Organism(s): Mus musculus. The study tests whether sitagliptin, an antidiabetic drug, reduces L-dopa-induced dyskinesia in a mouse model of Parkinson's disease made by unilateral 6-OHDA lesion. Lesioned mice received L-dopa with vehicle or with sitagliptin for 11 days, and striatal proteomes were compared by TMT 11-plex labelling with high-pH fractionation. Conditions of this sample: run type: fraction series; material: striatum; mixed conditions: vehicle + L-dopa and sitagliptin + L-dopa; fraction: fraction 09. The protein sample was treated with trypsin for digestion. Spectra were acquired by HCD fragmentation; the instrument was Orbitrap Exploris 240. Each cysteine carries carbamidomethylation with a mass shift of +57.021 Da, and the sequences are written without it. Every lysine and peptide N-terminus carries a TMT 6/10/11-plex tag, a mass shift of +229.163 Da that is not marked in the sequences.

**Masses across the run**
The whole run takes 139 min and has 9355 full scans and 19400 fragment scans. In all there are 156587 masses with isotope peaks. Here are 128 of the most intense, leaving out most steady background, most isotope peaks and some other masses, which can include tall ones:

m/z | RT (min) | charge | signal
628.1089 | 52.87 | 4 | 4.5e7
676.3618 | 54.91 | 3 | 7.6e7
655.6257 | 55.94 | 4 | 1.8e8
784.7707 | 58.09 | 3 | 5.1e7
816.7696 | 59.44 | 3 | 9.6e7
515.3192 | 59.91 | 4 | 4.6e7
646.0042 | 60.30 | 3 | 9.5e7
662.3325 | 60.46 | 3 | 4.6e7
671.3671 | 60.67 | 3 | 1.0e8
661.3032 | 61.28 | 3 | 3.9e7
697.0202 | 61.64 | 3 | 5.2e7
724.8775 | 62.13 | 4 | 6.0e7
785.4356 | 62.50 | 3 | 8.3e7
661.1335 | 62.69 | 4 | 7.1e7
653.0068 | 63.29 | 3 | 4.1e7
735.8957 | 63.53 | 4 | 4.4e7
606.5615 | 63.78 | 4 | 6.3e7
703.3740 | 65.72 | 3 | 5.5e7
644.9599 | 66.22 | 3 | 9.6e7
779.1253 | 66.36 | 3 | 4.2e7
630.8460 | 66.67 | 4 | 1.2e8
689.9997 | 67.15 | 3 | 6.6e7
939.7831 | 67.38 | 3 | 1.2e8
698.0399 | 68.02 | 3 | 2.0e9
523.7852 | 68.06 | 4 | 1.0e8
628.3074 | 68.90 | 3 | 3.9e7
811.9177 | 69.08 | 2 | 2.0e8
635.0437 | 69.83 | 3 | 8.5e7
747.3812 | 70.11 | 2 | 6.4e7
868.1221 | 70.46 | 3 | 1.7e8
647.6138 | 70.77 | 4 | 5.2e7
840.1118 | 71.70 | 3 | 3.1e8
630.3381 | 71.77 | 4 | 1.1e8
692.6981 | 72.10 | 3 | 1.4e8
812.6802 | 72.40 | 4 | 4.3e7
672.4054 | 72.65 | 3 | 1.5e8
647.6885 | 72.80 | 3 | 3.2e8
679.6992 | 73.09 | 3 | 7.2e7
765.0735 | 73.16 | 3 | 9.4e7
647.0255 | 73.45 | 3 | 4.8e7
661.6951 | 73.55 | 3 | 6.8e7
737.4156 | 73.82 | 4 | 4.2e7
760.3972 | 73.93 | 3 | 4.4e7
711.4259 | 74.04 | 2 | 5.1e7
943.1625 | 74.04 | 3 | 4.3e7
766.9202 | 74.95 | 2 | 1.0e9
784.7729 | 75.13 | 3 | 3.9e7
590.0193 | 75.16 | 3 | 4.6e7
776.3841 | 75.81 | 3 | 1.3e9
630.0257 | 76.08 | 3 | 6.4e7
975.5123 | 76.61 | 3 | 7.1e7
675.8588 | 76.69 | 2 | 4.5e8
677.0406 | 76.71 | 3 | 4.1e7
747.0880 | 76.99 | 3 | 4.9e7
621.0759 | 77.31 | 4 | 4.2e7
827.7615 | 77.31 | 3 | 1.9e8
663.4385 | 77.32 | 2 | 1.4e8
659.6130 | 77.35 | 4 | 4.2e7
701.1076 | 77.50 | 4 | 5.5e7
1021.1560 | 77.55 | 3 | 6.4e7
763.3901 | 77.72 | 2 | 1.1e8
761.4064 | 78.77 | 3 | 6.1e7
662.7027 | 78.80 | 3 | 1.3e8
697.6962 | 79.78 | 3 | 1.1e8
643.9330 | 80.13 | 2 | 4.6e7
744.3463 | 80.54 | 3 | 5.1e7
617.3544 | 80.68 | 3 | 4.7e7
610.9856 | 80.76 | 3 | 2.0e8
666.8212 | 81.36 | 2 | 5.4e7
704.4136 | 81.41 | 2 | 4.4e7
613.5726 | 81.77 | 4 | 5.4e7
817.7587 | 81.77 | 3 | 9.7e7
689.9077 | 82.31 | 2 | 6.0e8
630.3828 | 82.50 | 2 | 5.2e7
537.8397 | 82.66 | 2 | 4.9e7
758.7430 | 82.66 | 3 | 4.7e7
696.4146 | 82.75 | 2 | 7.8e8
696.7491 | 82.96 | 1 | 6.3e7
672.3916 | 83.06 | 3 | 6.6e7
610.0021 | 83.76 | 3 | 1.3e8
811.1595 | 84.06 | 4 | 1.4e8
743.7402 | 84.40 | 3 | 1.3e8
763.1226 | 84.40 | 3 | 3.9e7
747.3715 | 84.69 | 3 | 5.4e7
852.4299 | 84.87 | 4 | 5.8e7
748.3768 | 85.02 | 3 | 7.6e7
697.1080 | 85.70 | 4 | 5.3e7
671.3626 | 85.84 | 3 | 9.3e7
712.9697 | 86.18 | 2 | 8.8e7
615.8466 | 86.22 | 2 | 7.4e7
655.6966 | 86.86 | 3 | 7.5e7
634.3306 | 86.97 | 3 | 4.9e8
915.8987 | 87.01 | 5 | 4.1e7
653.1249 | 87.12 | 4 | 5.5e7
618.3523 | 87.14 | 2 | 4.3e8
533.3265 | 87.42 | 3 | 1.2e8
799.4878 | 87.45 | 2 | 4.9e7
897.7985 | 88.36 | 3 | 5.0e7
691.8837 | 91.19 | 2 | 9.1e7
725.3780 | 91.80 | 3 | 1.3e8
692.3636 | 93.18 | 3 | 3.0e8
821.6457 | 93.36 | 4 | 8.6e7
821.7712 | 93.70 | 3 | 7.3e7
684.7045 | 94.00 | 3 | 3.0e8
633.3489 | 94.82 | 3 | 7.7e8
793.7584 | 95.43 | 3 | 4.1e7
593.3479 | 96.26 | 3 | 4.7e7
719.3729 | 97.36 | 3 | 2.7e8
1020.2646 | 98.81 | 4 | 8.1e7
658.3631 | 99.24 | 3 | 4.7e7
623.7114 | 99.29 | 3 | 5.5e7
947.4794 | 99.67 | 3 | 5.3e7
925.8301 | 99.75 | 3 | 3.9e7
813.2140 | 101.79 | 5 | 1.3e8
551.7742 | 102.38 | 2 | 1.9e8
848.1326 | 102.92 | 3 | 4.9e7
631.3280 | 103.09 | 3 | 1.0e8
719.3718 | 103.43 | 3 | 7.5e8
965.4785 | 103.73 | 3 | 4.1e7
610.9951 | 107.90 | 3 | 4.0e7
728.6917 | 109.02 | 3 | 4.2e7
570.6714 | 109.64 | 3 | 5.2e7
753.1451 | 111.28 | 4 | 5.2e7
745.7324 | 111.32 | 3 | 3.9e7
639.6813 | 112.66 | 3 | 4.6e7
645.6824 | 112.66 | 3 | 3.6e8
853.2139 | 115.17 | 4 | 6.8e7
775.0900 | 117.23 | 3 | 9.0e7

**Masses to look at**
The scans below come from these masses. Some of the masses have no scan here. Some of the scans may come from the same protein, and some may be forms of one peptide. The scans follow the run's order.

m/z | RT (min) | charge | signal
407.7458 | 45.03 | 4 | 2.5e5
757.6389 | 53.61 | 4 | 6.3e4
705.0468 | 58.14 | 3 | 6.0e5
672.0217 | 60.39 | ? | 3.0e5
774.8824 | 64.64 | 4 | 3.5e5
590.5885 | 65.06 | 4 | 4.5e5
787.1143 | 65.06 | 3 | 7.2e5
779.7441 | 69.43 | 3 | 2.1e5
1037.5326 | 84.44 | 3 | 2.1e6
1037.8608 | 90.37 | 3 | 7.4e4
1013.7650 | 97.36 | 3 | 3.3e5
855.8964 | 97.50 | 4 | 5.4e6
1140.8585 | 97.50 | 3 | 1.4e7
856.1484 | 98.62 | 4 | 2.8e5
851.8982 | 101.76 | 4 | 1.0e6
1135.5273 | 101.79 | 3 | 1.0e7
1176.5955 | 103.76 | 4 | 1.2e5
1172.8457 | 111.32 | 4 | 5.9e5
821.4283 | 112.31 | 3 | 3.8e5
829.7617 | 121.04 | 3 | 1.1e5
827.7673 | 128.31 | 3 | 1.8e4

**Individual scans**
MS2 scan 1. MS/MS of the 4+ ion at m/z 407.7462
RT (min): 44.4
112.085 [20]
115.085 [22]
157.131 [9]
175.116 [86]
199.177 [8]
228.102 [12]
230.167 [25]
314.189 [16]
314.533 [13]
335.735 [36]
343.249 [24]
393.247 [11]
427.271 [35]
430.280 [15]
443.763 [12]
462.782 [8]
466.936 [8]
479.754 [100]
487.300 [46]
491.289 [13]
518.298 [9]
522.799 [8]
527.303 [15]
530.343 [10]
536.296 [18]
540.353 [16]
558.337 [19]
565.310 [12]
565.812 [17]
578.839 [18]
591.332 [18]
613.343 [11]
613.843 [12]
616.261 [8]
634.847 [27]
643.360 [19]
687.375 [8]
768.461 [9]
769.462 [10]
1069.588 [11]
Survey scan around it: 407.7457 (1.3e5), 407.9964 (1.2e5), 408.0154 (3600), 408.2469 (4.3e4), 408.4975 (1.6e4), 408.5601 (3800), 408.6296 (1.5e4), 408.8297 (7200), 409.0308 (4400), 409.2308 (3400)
Possible peptides:
1. LSGAERDLLLRR, probability 0.99
Peaks accounted for: 175.116 is y1, 335.735 is y5++, 393.247 is y6++, 314.533 is y7+++, 643.360 is y11++, 343.249 is b1, 430.280 is b2, 487.300 is b3, 558.337 is b4, 687.375 is b5, 479.754 is b7++, 536.296 is b8++, 314.189 is y2-NH3, 427.271 is y3-NH3, 540.353 is y4-NH3, 768.461 is y6-NH3, 462.782 is y7-NH3++, 527.303 is y8-NH3++, 591.332 is y10-NH3++, 634.847 is y11-NH3++, 530.343 is a4, 112.085 is R-NH3 immonium, 230.167 is intact tag

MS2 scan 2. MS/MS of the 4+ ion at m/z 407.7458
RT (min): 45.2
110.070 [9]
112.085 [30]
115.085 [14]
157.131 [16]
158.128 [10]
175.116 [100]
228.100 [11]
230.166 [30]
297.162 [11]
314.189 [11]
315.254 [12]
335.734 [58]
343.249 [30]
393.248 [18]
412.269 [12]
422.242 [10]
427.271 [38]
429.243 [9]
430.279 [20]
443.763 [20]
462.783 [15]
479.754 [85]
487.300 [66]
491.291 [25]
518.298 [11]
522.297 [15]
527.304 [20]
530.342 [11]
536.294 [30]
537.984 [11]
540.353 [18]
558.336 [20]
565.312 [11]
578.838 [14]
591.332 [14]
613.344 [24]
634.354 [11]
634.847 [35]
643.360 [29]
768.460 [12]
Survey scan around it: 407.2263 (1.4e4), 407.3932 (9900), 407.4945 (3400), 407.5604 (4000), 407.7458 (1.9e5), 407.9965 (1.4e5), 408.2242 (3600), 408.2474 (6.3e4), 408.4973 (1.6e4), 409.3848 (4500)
The same precursor as scan 1. Recurring here: scan 1's b3, b4, b7++, b8++, y1, y5++, y6++ and y11++.
Possible peptides:
1. LSGAERDLLLRR, probability 0.99
Peaks accounted for: 175.116 is y1, 335.734 is y5++, 393.248 is y6++, 643.360 is y11++, 429.243 is y11+++, 343.249 is b1, 430.279 is b2, 487.300 is b3, 558.336 is b4, 422.242 is b6++, 479.754 is b7++, 536.294 is b8++, 314.189 is y2-NH3, 427.271 is y3-NH3, 540.353 is y4-NH3, 768.460 is y6-NH3, 462.783 is y7-NH3++, 527.304 is y8-NH3++, 591.332 is y10-NH3++, 634.354 is y11-H2O++, 634.847 is y11-NH3++, 412.269 is b2-H2O, 315.254 is a1, 530.342 is a4, 112.085 is R-NH3 immonium, 230.166 is intact tag

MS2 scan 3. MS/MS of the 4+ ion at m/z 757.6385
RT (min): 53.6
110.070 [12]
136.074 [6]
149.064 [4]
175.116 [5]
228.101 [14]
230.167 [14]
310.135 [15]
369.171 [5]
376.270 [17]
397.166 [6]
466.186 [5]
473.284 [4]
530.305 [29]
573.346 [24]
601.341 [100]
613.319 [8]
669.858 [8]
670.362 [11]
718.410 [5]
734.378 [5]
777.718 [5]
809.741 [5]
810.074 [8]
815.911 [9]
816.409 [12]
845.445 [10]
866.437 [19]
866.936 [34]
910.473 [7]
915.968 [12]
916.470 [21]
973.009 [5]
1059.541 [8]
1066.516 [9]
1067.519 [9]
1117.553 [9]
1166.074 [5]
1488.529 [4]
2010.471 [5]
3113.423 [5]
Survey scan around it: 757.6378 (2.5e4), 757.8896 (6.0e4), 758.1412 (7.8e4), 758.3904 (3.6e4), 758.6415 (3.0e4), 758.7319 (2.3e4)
Possible peptides:
1. ATAGAPPDSSLVTYELHSRPEQDK, probability 0.99
Peaks accounted for: 376.270 is y1, 845.445 is y5, 613.319 is y8++, 669.858 is y9++, 734.378 is y10++, 815.911 is y11++, 866.437 is y12++, 915.968 is y13++, 1059.541 is y16++, 809.741 is y19+++, 473.284 is b3, 530.305 is b4, 601.341 is b5, 910.473 is b8, 1066.516 is b10-H2O, 573.346 is a5, 310.135 is int PPD, 397.166 is int PPDS, 110.070 is H immonium, 136.074 is Y immonium, 230.167 is intact tag, 670.362 is y9++ isotope, 810.074 is y19+++ isotope, 816.409 is y11++ isotope, 866.936 is y12++ isotope, 916.470 is y13++ isotope, 1067.519 is b10-H2O isotope

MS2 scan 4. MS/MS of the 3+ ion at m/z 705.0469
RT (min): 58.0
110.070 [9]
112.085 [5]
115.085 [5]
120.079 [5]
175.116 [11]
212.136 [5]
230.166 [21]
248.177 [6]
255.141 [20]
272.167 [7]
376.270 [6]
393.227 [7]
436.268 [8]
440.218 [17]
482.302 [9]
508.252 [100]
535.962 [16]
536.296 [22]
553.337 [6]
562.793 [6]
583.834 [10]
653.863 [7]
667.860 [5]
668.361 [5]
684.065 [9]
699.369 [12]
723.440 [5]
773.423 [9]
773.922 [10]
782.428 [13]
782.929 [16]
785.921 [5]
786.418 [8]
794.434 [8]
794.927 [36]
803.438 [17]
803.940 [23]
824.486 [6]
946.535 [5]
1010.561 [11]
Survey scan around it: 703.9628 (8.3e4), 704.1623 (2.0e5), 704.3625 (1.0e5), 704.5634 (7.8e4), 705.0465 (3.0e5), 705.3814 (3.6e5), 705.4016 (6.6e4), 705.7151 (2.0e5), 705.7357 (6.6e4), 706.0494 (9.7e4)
Possible peptides:
1. YDPRADRWTAVAPLPR, probability 0.99
Peaks accounted for: 175.116 is y1, 272.167 is y2, 482.302 is y4, 553.337 is y5, 723.440 is y7, 824.486 is y8, 1010.561 is y9, 583.834 is y10++, 803.438 is y14++, 535.962 is y14+++, 393.227 is b1, 508.252 is b2, 255.141 is y2-NH3, 667.860 is y12-H2O++, 794.434 is y14-H2O++, 794.927 is y14-NH3++, 699.369 is precursor-NH3+++, 440.218 is int DPRA, 112.085 is R-NH3 immonium, 230.166 is intact tag, 536.296 is y14+++ isotope, 668.361 is y12-H2O++ isotope, 803.940 is y14++ isotope

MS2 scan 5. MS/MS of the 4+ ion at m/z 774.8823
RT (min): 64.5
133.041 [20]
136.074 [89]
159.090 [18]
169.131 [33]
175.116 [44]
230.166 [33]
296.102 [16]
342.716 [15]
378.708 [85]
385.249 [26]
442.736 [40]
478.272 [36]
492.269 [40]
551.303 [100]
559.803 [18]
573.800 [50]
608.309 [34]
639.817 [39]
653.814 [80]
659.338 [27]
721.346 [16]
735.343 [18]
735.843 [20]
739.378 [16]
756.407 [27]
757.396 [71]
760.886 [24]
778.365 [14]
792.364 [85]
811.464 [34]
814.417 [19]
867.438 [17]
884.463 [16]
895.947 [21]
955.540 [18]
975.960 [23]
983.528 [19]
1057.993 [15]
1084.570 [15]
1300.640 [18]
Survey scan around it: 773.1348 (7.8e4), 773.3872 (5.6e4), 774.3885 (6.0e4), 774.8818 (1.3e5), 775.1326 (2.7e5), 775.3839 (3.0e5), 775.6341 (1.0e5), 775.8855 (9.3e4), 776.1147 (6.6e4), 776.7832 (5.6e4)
Possible peptides:
1. ARPSDQVYCYNPVTDSWSTVRPLR, probability 0.90
Peaks accounted for: 175.116 is y1, 385.249 is y3, 551.303 is y9++, 659.338 is y11++, 757.396 is y13++, 814.417 is y14++, 895.947 is y15++, 975.960 is y16++, 756.407 is b5, 378.708 is b5++, 884.463 is b6, 442.736 is b6++, 983.528 is b7, 492.269 is b7++, 573.800 is b8++, 653.814 is b9++, 735.343 is b10++, 792.364 is b11++, 811.464 is y7-NH3, 1084.570 is y9-NH3, 1300.640 is y11-NH3, 739.378 is b5-NH3, 867.438 is b6-NH3, 955.540 is a7, 133.041 is C(cam) immonium, 136.074 is Y immonium, 159.090 is W immonium, 230.166 is intact tag, 735.843 is b10++ isotope

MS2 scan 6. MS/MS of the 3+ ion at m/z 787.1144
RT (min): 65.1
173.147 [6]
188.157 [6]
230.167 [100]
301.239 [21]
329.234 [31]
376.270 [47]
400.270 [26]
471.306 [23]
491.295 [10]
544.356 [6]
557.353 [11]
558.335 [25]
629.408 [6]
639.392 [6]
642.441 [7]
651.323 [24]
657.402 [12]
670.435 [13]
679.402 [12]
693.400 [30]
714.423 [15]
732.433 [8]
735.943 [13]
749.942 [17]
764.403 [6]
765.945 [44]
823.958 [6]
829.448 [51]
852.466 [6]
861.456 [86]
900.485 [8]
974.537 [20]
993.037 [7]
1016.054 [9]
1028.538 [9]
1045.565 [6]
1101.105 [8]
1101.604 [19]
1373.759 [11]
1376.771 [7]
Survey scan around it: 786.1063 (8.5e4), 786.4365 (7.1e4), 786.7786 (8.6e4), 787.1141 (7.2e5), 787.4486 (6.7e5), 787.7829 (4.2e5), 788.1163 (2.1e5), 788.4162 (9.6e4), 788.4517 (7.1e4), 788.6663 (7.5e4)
Possible peptides:
1. VAASVGN(+0.98)AQKLPICDK, probability 0.99
Peaks accounted for: 376.270 is y1, 491.295 is y2, 651.323 is y3, 764.403 is y4, 861.456 is y5, 974.537 is y6, 765.945 is y9++, 1016.054 is y15++, 329.234 is b1, 400.270 is b2, 471.306 is b3, 558.335 is b4, 657.402 is b5, 714.423 is b6, 829.448 is b7, 900.485 is b8, 1028.538 is b9, 693.400 is b10++, 749.942 is b11++, 639.392 is b5-H2O, 301.239 is a1, 629.408 is a5, 557.353 is int AQK, 670.435 is int AQKL, 230.167 is intact tag

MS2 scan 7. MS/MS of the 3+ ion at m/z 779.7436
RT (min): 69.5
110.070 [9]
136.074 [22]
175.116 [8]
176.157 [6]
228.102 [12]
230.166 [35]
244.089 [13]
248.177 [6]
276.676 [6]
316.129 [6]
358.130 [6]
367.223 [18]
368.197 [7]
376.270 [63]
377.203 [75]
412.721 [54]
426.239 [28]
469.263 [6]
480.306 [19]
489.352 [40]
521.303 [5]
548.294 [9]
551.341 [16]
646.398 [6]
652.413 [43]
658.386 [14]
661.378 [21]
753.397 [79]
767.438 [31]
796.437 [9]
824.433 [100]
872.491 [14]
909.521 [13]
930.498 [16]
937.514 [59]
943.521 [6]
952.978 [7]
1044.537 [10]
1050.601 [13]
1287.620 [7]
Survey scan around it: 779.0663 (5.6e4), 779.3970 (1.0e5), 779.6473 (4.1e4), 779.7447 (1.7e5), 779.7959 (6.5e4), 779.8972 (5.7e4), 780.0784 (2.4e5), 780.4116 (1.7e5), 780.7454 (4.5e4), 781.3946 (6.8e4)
Possible peptides:
1. HLASDAIINENYDYLK, probability 0.99
Peaks accounted for: 376.270 is y1, 489.352 is y2, 652.413 is y3, 767.438 is y4, 930.498 is y5, 1044.537 is y6, 1287.620 is y8, 367.223 is b1, 480.306 is b2, 551.341 is b3, 753.397 is b5, 377.203 is b5++, 824.433 is b6, 412.721 is b6++, 937.514 is b7, 469.263 is b7++, 1050.601 is b8, 368.197 is b5-H2O++, 796.437 is a6, 909.521 is a7, 244.089 is int NE, 358.130 is int NEN, 110.070 is H immonium, 136.074 is Y immonium, 230.166 is intact tag

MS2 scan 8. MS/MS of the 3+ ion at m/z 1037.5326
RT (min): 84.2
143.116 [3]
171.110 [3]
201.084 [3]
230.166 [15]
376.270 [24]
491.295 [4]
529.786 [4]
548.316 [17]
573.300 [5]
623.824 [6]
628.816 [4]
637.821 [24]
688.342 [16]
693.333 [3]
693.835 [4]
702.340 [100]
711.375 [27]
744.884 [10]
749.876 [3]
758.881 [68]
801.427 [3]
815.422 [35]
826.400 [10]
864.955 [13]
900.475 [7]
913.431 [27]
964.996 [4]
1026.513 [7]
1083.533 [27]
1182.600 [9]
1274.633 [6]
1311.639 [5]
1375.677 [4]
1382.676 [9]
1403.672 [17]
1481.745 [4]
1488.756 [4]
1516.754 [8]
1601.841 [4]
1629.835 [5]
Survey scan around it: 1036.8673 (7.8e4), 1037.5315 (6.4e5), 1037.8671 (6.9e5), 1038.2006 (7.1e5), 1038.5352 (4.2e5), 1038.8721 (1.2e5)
Possible peptides:
1. RLAENSASSEELLVAEVGISDYGDK, probability 0.99
Peaks accounted for: 376.270 is y1, 491.295 is y2, 548.316 is y3, 711.375 is y4, 826.400 is y5, 913.431 is y6, 1026.513 is y7, 1083.533 is y8, 1182.600 is y9, 1311.639 is y10, 1382.676 is y11, 1481.745 is y12, 529.786 is b8++, 573.300 is b9++, 1274.633 is b10, 637.821 is b10++, 1403.672 is b11, 702.340 is b11++, 1516.754 is b12, 758.881 is b12++, 1629.835 is b13, 815.422 is b13++, 864.955 is b14++, 900.475 is b15++, 964.996 is b16++, 628.816 is b10-H2O++, 693.333 is b11-H2O++, 749.876 is b12-H2O++, 1375.677 is a11, 1488.756 is a12, 1601.841 is a13, 143.116 is int VA-CO, 171.110 is int VA, 201.084 is int AE, 230.166 is intact tag, 693.835 is b11-H2O++ isotope

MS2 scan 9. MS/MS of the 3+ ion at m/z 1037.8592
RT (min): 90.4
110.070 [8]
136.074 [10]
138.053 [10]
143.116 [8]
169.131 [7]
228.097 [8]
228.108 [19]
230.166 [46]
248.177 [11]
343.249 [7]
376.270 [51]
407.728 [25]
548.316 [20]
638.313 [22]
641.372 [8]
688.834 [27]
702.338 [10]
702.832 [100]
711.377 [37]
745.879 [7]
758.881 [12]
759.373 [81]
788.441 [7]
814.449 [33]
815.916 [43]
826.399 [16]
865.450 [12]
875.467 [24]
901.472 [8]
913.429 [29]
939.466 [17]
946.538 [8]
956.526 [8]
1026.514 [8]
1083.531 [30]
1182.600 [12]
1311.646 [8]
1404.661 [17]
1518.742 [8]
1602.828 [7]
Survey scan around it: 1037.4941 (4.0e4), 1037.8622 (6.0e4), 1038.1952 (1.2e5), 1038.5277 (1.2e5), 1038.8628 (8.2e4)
Relative to scan 8, this peptide measures about 0.98 Da heavier. The peaks in common include scan 8's y3, y4, y5, y6, y7, y8, y9 and y10. Shifted by that mass, divided by the ion's charge: that scan's b10++ to 638.313, b11 to 1404.661, b11++ to 702.832, b12++ to 759.373, b13++ to 815.916.
Possible peptides:
1. RLAEN(+0.98)SASSEELLVAEVGISDYGDK, probability 0.95
Peaks accounted for: 376.270 is y1, 548.316 is y3, 711.377 is y4, 826.399 is y5, 913.429 is y6, 1026.514 is y7, 1083.531 is y8, 1182.600 is y9, 1311.646 is y10, 814.449 is b5, 407.728 is b5++, 901.472 is b6, 638.313 is b10++, 1404.661 is b11, 702.832 is b11++, 759.373 is b12++, 815.916 is b13++, 865.450 is b14++, 136.074 is Y immonium, 230.166 is intact tag

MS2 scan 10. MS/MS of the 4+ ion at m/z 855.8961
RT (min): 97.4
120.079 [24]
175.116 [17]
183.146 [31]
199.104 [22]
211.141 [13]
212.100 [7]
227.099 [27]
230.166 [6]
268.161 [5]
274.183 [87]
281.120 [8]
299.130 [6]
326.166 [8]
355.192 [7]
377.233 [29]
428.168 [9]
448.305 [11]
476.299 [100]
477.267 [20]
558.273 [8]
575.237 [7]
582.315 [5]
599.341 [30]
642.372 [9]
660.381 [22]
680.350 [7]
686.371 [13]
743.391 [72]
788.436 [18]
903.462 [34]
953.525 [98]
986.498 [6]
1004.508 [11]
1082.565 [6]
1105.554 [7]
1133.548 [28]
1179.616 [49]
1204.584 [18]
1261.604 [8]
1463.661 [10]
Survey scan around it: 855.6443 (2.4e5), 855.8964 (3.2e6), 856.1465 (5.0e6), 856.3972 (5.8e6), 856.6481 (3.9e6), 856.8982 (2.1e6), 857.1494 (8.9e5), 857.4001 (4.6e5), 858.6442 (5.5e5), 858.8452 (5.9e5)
Possible peptides:
1. FVPSQDTEAGSDM(+15.99)GPGGSFEPEPLGSPLDVR, probability 0.99
Peaks accounted for: 175.116 is y1, 274.183 is y2, 599.341 is y5, 686.371 is y6, 743.391 is y7, 953.525 is y9, 477.267 is y9++, 1082.565 is y10, 1179.616 is y11, 377.233 is b1, 476.299 is b2, 660.381 is b4, 788.436 is b5, 903.462 is b6, 1004.508 is b7, 1133.548 is b8, 1204.584 is b9, 1261.604 is b10, 1463.661 is b12, 582.315 is y5-NH3, 642.372 is b4-H2O, 986.498 is b7-H2O, 448.305 is a2, 1105.554 is a8, 183.146 is int PL-CO, 199.104 is int EP-CO, 211.141 is int PL, 212.100 is int GPG, 227.099 is int EP, 268.161 is int PLG, 299.130 is int PGGS, 326.166 is int PLD, 355.192 is int PLGS, 428.168 is int PSQD, 575.237 is int PGGSFE, 120.079 is F immonium, 230.166 is intact tag

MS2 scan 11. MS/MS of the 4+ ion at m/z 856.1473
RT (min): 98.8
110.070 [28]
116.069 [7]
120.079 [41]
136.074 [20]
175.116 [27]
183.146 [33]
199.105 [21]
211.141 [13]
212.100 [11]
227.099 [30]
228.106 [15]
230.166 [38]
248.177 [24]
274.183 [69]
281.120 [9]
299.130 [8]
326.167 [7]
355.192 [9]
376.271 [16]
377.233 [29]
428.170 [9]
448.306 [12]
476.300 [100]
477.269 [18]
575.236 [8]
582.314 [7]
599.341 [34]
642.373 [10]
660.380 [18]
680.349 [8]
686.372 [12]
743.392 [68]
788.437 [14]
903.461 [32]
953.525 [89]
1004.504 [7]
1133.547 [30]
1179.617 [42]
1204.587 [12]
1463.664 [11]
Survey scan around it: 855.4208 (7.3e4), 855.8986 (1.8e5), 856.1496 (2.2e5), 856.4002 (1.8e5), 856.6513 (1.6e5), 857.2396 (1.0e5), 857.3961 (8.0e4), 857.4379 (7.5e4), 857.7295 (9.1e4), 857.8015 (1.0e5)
Possible peptides:
1. FVPSQDTEAGSDM(+15.99)GPGGSFEPEPLGSPLDVR as its M+1 isotope, probability 0.70
2. FVPSQDTEAGSDMGP(+15.99)GGSFEPEPLGSPLDVR as its M+1 isotope, probability 0.25
Too few site-determining ions to place the modification firmly.
Peaks accounted for (top candidate): 175.116 is y1, 274.183 is y2, 599.341 is y5, 686.372 is y6, 743.392 is y7, 953.525 is y9, 477.269 is y9++, 1179.617 is y11, 377.233 is b1, 476.300 is b2, 660.380 is b4, 788.437 is b5, 903.461 is b6, 1004.504 is b7, 1133.547 is b8, 1204.587 is b9, 1463.664 is b12, 582.314 is y5-NH3, 642.373 is b4-H2O, 448.306 is a2, 183.146 is int PL-CO, 199.105 is int EP-CO, 211.141 is int PL, 212.100 is int GPG, 227.099 is int EP, 299.130 is int PGGS, 326.167 is int PLD, 355.192 is int PLGS, 428.170 is int PSQD, 575.236 is int PGGSFE, 120.079 is F immonium, 230.166 is intact tag

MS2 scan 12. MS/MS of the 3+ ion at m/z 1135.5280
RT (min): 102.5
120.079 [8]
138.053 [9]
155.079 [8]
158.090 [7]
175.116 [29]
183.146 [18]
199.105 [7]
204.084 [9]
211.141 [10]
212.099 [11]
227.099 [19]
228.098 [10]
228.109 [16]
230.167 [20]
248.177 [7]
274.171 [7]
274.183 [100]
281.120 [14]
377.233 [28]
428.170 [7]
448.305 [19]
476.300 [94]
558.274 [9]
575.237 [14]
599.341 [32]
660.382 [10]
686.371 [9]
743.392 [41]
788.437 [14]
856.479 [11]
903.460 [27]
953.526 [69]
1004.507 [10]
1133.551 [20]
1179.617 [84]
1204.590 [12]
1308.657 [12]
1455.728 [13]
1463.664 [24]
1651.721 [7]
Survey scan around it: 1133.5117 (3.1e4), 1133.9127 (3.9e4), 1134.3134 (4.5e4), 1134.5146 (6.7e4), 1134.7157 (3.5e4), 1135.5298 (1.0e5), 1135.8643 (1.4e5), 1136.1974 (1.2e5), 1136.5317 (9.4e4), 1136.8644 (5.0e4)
Against scan 10, the neutral mass is about 15.99 Da lighter. Recurring here: that scan's b12, y1, y2, y5, y6, y7, y9 and y11.
Possible peptides:
1. FVPSQDTEAGSDMGPGGSFEPEPLGSPLDVR, probability 0.99
Peaks accounted for: 175.116 is y1, 274.183 is y2, 599.341 is y5, 686.371 is y6, 743.392 is y7, 856.479 is y8, 953.526 is y9, 1179.617 is y11, 1308.657 is y12, 1455.728 is y13, 377.233 is b1, 476.300 is b2, 660.382 is b4, 788.437 is b5, 903.460 is b6, 1004.507 is b7, 1133.551 is b8, 1204.590 is b9, 1463.664 is b12, 1651.721 is b14, 158.090 is y1-NH3, 448.305 is a2, 155.079 is int GP, 183.146 is int PL-CO, 199.105 is int EP-CO, 211.141 is int PL, 212.099 is int GPG, 227.099 is int EP, 428.170 is int PSQD, 575.237 is int PGGSFE, 120.079 is F immonium, 230.167 is intact tag

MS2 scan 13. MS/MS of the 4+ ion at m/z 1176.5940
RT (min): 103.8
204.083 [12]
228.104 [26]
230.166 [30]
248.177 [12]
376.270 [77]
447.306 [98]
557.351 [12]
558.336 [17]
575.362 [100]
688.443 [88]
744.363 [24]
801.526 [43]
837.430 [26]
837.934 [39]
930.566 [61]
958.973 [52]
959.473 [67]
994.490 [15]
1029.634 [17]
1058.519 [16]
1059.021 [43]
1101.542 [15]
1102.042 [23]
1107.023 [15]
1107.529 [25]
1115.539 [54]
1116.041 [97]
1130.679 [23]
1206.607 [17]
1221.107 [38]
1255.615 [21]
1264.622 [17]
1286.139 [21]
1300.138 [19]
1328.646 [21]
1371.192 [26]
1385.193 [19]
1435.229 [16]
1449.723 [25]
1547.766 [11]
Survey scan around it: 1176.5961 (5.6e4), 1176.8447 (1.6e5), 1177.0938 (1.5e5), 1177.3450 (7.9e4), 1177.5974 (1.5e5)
Possible peptides:
1. RLTELEATVRCDQDAQNPLSAGLQGACLM(+15.99)ETVELLQAK, probability 0.90
Peaks accounted for: 376.270 is y1, 447.306 is y2, 575.362 is y3, 688.443 is y4, 801.526 is y5, 930.566 is y6, 1029.634 is y7, 1130.679 is y8, 837.430 is b12++, 958.973 is b14++, 994.490 is b15++, 1058.519 is b16++, 1115.539 is b17++, 557.351 is y3-H2O, 558.336 is y3-NH3, 1286.139 is y22-NH3++, 1385.193 is y24-H2O++, 1107.023 is b17-NH3++, 1255.615 is b20-NH3++, 230.166 is intact tag, 837.934 is b12++ isotope, 959.473 is b14++ isotope, 1107.529 is b17-NH3++ isotope, 1116.041 is b17++ isotope

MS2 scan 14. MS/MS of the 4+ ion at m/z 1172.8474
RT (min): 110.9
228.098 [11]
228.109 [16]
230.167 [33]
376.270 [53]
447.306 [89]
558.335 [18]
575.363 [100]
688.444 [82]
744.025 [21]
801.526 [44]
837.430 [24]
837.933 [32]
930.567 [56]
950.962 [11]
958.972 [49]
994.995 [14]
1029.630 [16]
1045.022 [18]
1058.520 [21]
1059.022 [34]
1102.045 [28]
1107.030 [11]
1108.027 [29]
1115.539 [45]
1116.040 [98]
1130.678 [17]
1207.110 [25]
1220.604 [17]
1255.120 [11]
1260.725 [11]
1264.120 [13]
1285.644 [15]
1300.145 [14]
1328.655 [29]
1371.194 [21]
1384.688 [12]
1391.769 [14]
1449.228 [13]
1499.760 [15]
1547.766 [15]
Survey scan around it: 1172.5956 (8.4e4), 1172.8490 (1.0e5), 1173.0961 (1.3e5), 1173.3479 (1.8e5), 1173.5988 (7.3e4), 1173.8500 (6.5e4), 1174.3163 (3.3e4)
Possible peptides:
1. RLTELEATVRCDQDAQNPLSAGLQGACLMETVELLQAK as its M+1 isotope, probability 0.85
Peaks accounted for: 376.270 is y1, 447.306 is y2, 575.363 is y3, 688.444 is y4, 801.526 is y5, 930.567 is y6, 1029.630 is y7, 1130.678 is y8, 837.430 is b12++, 958.972 is b14++, 1058.520 is b16++, 1115.539 is b17++, 744.025 is b17+++, 1220.604 is b19++, 1264.120 is b20++, 1384.688 is b23++, 558.335 is y3-NH3, 1107.030 is b17-NH3++, 1255.120 is b20-H2O++, 230.167 is intact tag, 837.933 is b12++ isotope, 1059.022 is b16++ isotope, 1116.040 is b17++ isotope

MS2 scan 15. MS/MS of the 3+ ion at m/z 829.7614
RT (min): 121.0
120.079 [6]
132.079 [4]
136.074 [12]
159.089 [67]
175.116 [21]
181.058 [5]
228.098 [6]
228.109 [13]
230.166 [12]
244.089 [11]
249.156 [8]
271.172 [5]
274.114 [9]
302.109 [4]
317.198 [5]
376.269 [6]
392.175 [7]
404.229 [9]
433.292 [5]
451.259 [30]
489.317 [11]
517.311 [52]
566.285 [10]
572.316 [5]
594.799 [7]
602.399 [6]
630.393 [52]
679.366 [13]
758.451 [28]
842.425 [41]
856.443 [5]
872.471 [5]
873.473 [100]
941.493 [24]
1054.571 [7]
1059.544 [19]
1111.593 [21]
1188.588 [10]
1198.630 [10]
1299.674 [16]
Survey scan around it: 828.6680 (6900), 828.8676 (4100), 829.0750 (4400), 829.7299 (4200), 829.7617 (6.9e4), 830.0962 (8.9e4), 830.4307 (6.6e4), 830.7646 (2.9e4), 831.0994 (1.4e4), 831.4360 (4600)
Possible peptides:
1. SSLIQDWETSGLVYLDYIR, probability 0.99
Peaks accounted for: 175.116 is y1, 451.259 is y3, 566.285 is y4, 679.366 is y5, 842.425 is y6, 941.493 is y7, 1054.571 is y8, 1111.593 is y9, 1198.630 is y10, 1299.674 is y11, 317.198 is b1, 404.229 is b2, 517.311 is b3, 630.393 is b4, 758.451 is b5, 873.473 is b6, 1059.544 is b7, 1188.588 is b8, 271.172 is y2-NH3, 856.443 is b6-NH3, 489.317 is a3, 602.399 is a4, 244.089 is int QD, 274.114 is int DW-CO, 302.109 is int DW, 392.175 is int YLD, 136.074 is Y immonium, 159.089 is W immonium, 230.166 is intact tag

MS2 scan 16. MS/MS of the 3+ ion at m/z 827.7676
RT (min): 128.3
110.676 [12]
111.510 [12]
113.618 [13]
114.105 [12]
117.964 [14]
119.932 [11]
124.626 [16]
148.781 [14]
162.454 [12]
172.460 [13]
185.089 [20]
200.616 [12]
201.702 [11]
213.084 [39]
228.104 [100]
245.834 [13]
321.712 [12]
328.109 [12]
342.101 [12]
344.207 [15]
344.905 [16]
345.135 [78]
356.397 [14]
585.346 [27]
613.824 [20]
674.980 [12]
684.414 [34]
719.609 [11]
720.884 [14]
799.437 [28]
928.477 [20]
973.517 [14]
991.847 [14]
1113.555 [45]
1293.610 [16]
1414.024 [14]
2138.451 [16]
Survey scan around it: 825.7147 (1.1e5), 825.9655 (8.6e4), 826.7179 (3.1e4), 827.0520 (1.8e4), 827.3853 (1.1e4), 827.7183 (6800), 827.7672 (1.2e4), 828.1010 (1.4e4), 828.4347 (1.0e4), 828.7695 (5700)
Possible peptides:
1. NIQVDEANLLTWQGLIVPDN, probability 0.90
Peaks accounted for: 345.135 is y3, 344.207 is b1, 585.346 is b3, 684.414 is b4, 799.437 is b5, 928.477 is b6, 1113.555 is b8, 328.109 is y3-NH3

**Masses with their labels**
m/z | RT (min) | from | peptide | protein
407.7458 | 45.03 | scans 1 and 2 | LSGAERDLLLRR | Kbtbd11
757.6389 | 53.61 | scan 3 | ATAGAPPDSSLVTYELHSRPEQDK | Dctn2
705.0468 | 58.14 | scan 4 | YDPRADRWTAVAPLPR | Kbtbd11
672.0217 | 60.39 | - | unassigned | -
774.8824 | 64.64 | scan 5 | ARPSDQVYCYNPVTDSWSTVRPLR | Kbtbd11
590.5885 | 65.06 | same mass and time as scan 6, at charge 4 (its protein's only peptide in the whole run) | VAASVGN(+0.98)AQKLPICDK | Pdlim1 (rests on one peptide)
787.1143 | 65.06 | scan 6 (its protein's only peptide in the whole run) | VAASVGN(+0.98)AQKLPICDK | Pdlim1 (rests on one peptide)
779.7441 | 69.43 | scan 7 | HLASDAIINENYDYLK | Nup98
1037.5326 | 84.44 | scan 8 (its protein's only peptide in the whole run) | RLAENSASSEELLVAEVGISDYGDK | Erp29 (rests on one peptide)
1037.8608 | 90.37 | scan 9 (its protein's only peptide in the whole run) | RLAEN(+0.98)SASSEELLVAEVGISDYGDK | Erp29 (rests on one peptide)
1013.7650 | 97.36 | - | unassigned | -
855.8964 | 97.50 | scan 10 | FVPSQDTEAGSDM(+15.99)GPGGSFEPEPLGSPLDVR | Kbtbd11
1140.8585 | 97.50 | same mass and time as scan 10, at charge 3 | FVPSQDTEAGSDM(+15.99)GPGGSFEPEPLGSPLDVR | Kbtbd11
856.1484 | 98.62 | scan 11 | FVPSQDTEAGSDM(+15.99)GPGGSFEPEPLGSPLDVR as its M+1 isotope (site uncertain) | Kbtbd11
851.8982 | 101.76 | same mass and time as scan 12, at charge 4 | FVPSQDTEAGSDMGPGGSFEPEPLGSPLDVR | Kbtbd11
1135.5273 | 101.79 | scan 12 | FVPSQDTEAGSDMGPGGSFEPEPLGSPLDVR | Kbtbd11
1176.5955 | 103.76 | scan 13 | RLTELEATVRCDQDAQNPLSAGLQGACLM(+15.99)ETVELLQAK | Dctn2
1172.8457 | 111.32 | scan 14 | RLTELEATVRCDQDAQNPLSAGLQGACLMETVELLQAK as its M+1 isotope | Dctn2
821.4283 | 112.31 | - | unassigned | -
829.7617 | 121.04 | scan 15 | SSLIQDWETSGLVYLDYIR | Nup98
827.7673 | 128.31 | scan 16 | NIQVDEANLLTWQGLIVPDN | Ube2l3

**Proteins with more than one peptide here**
- Scans 1, 2, 4, 5, 10, 11 and 12: 4 peptides of Kelch repeat and BTB domain-containing protein 11 (Kbtbd11, Q8BNW9). These scans cover residues 282-293, 382-405, 434-449 and 581-611 of its 633 residues.
- Scans 3, 13 and 14: 2 peptides of Dynactin subunit 2 (Dctn2, Q99KJ8). These scans cover residues 195-218 and 231-268 of its 402 residues.
- Scans 7 and 15: 2 peptides of Nuclear pore complex protein Nup98-Nup96 (Nup98, Q6PFD9). These scans cover residues 1652-1667 and 1679-1697 of its 1816 residues.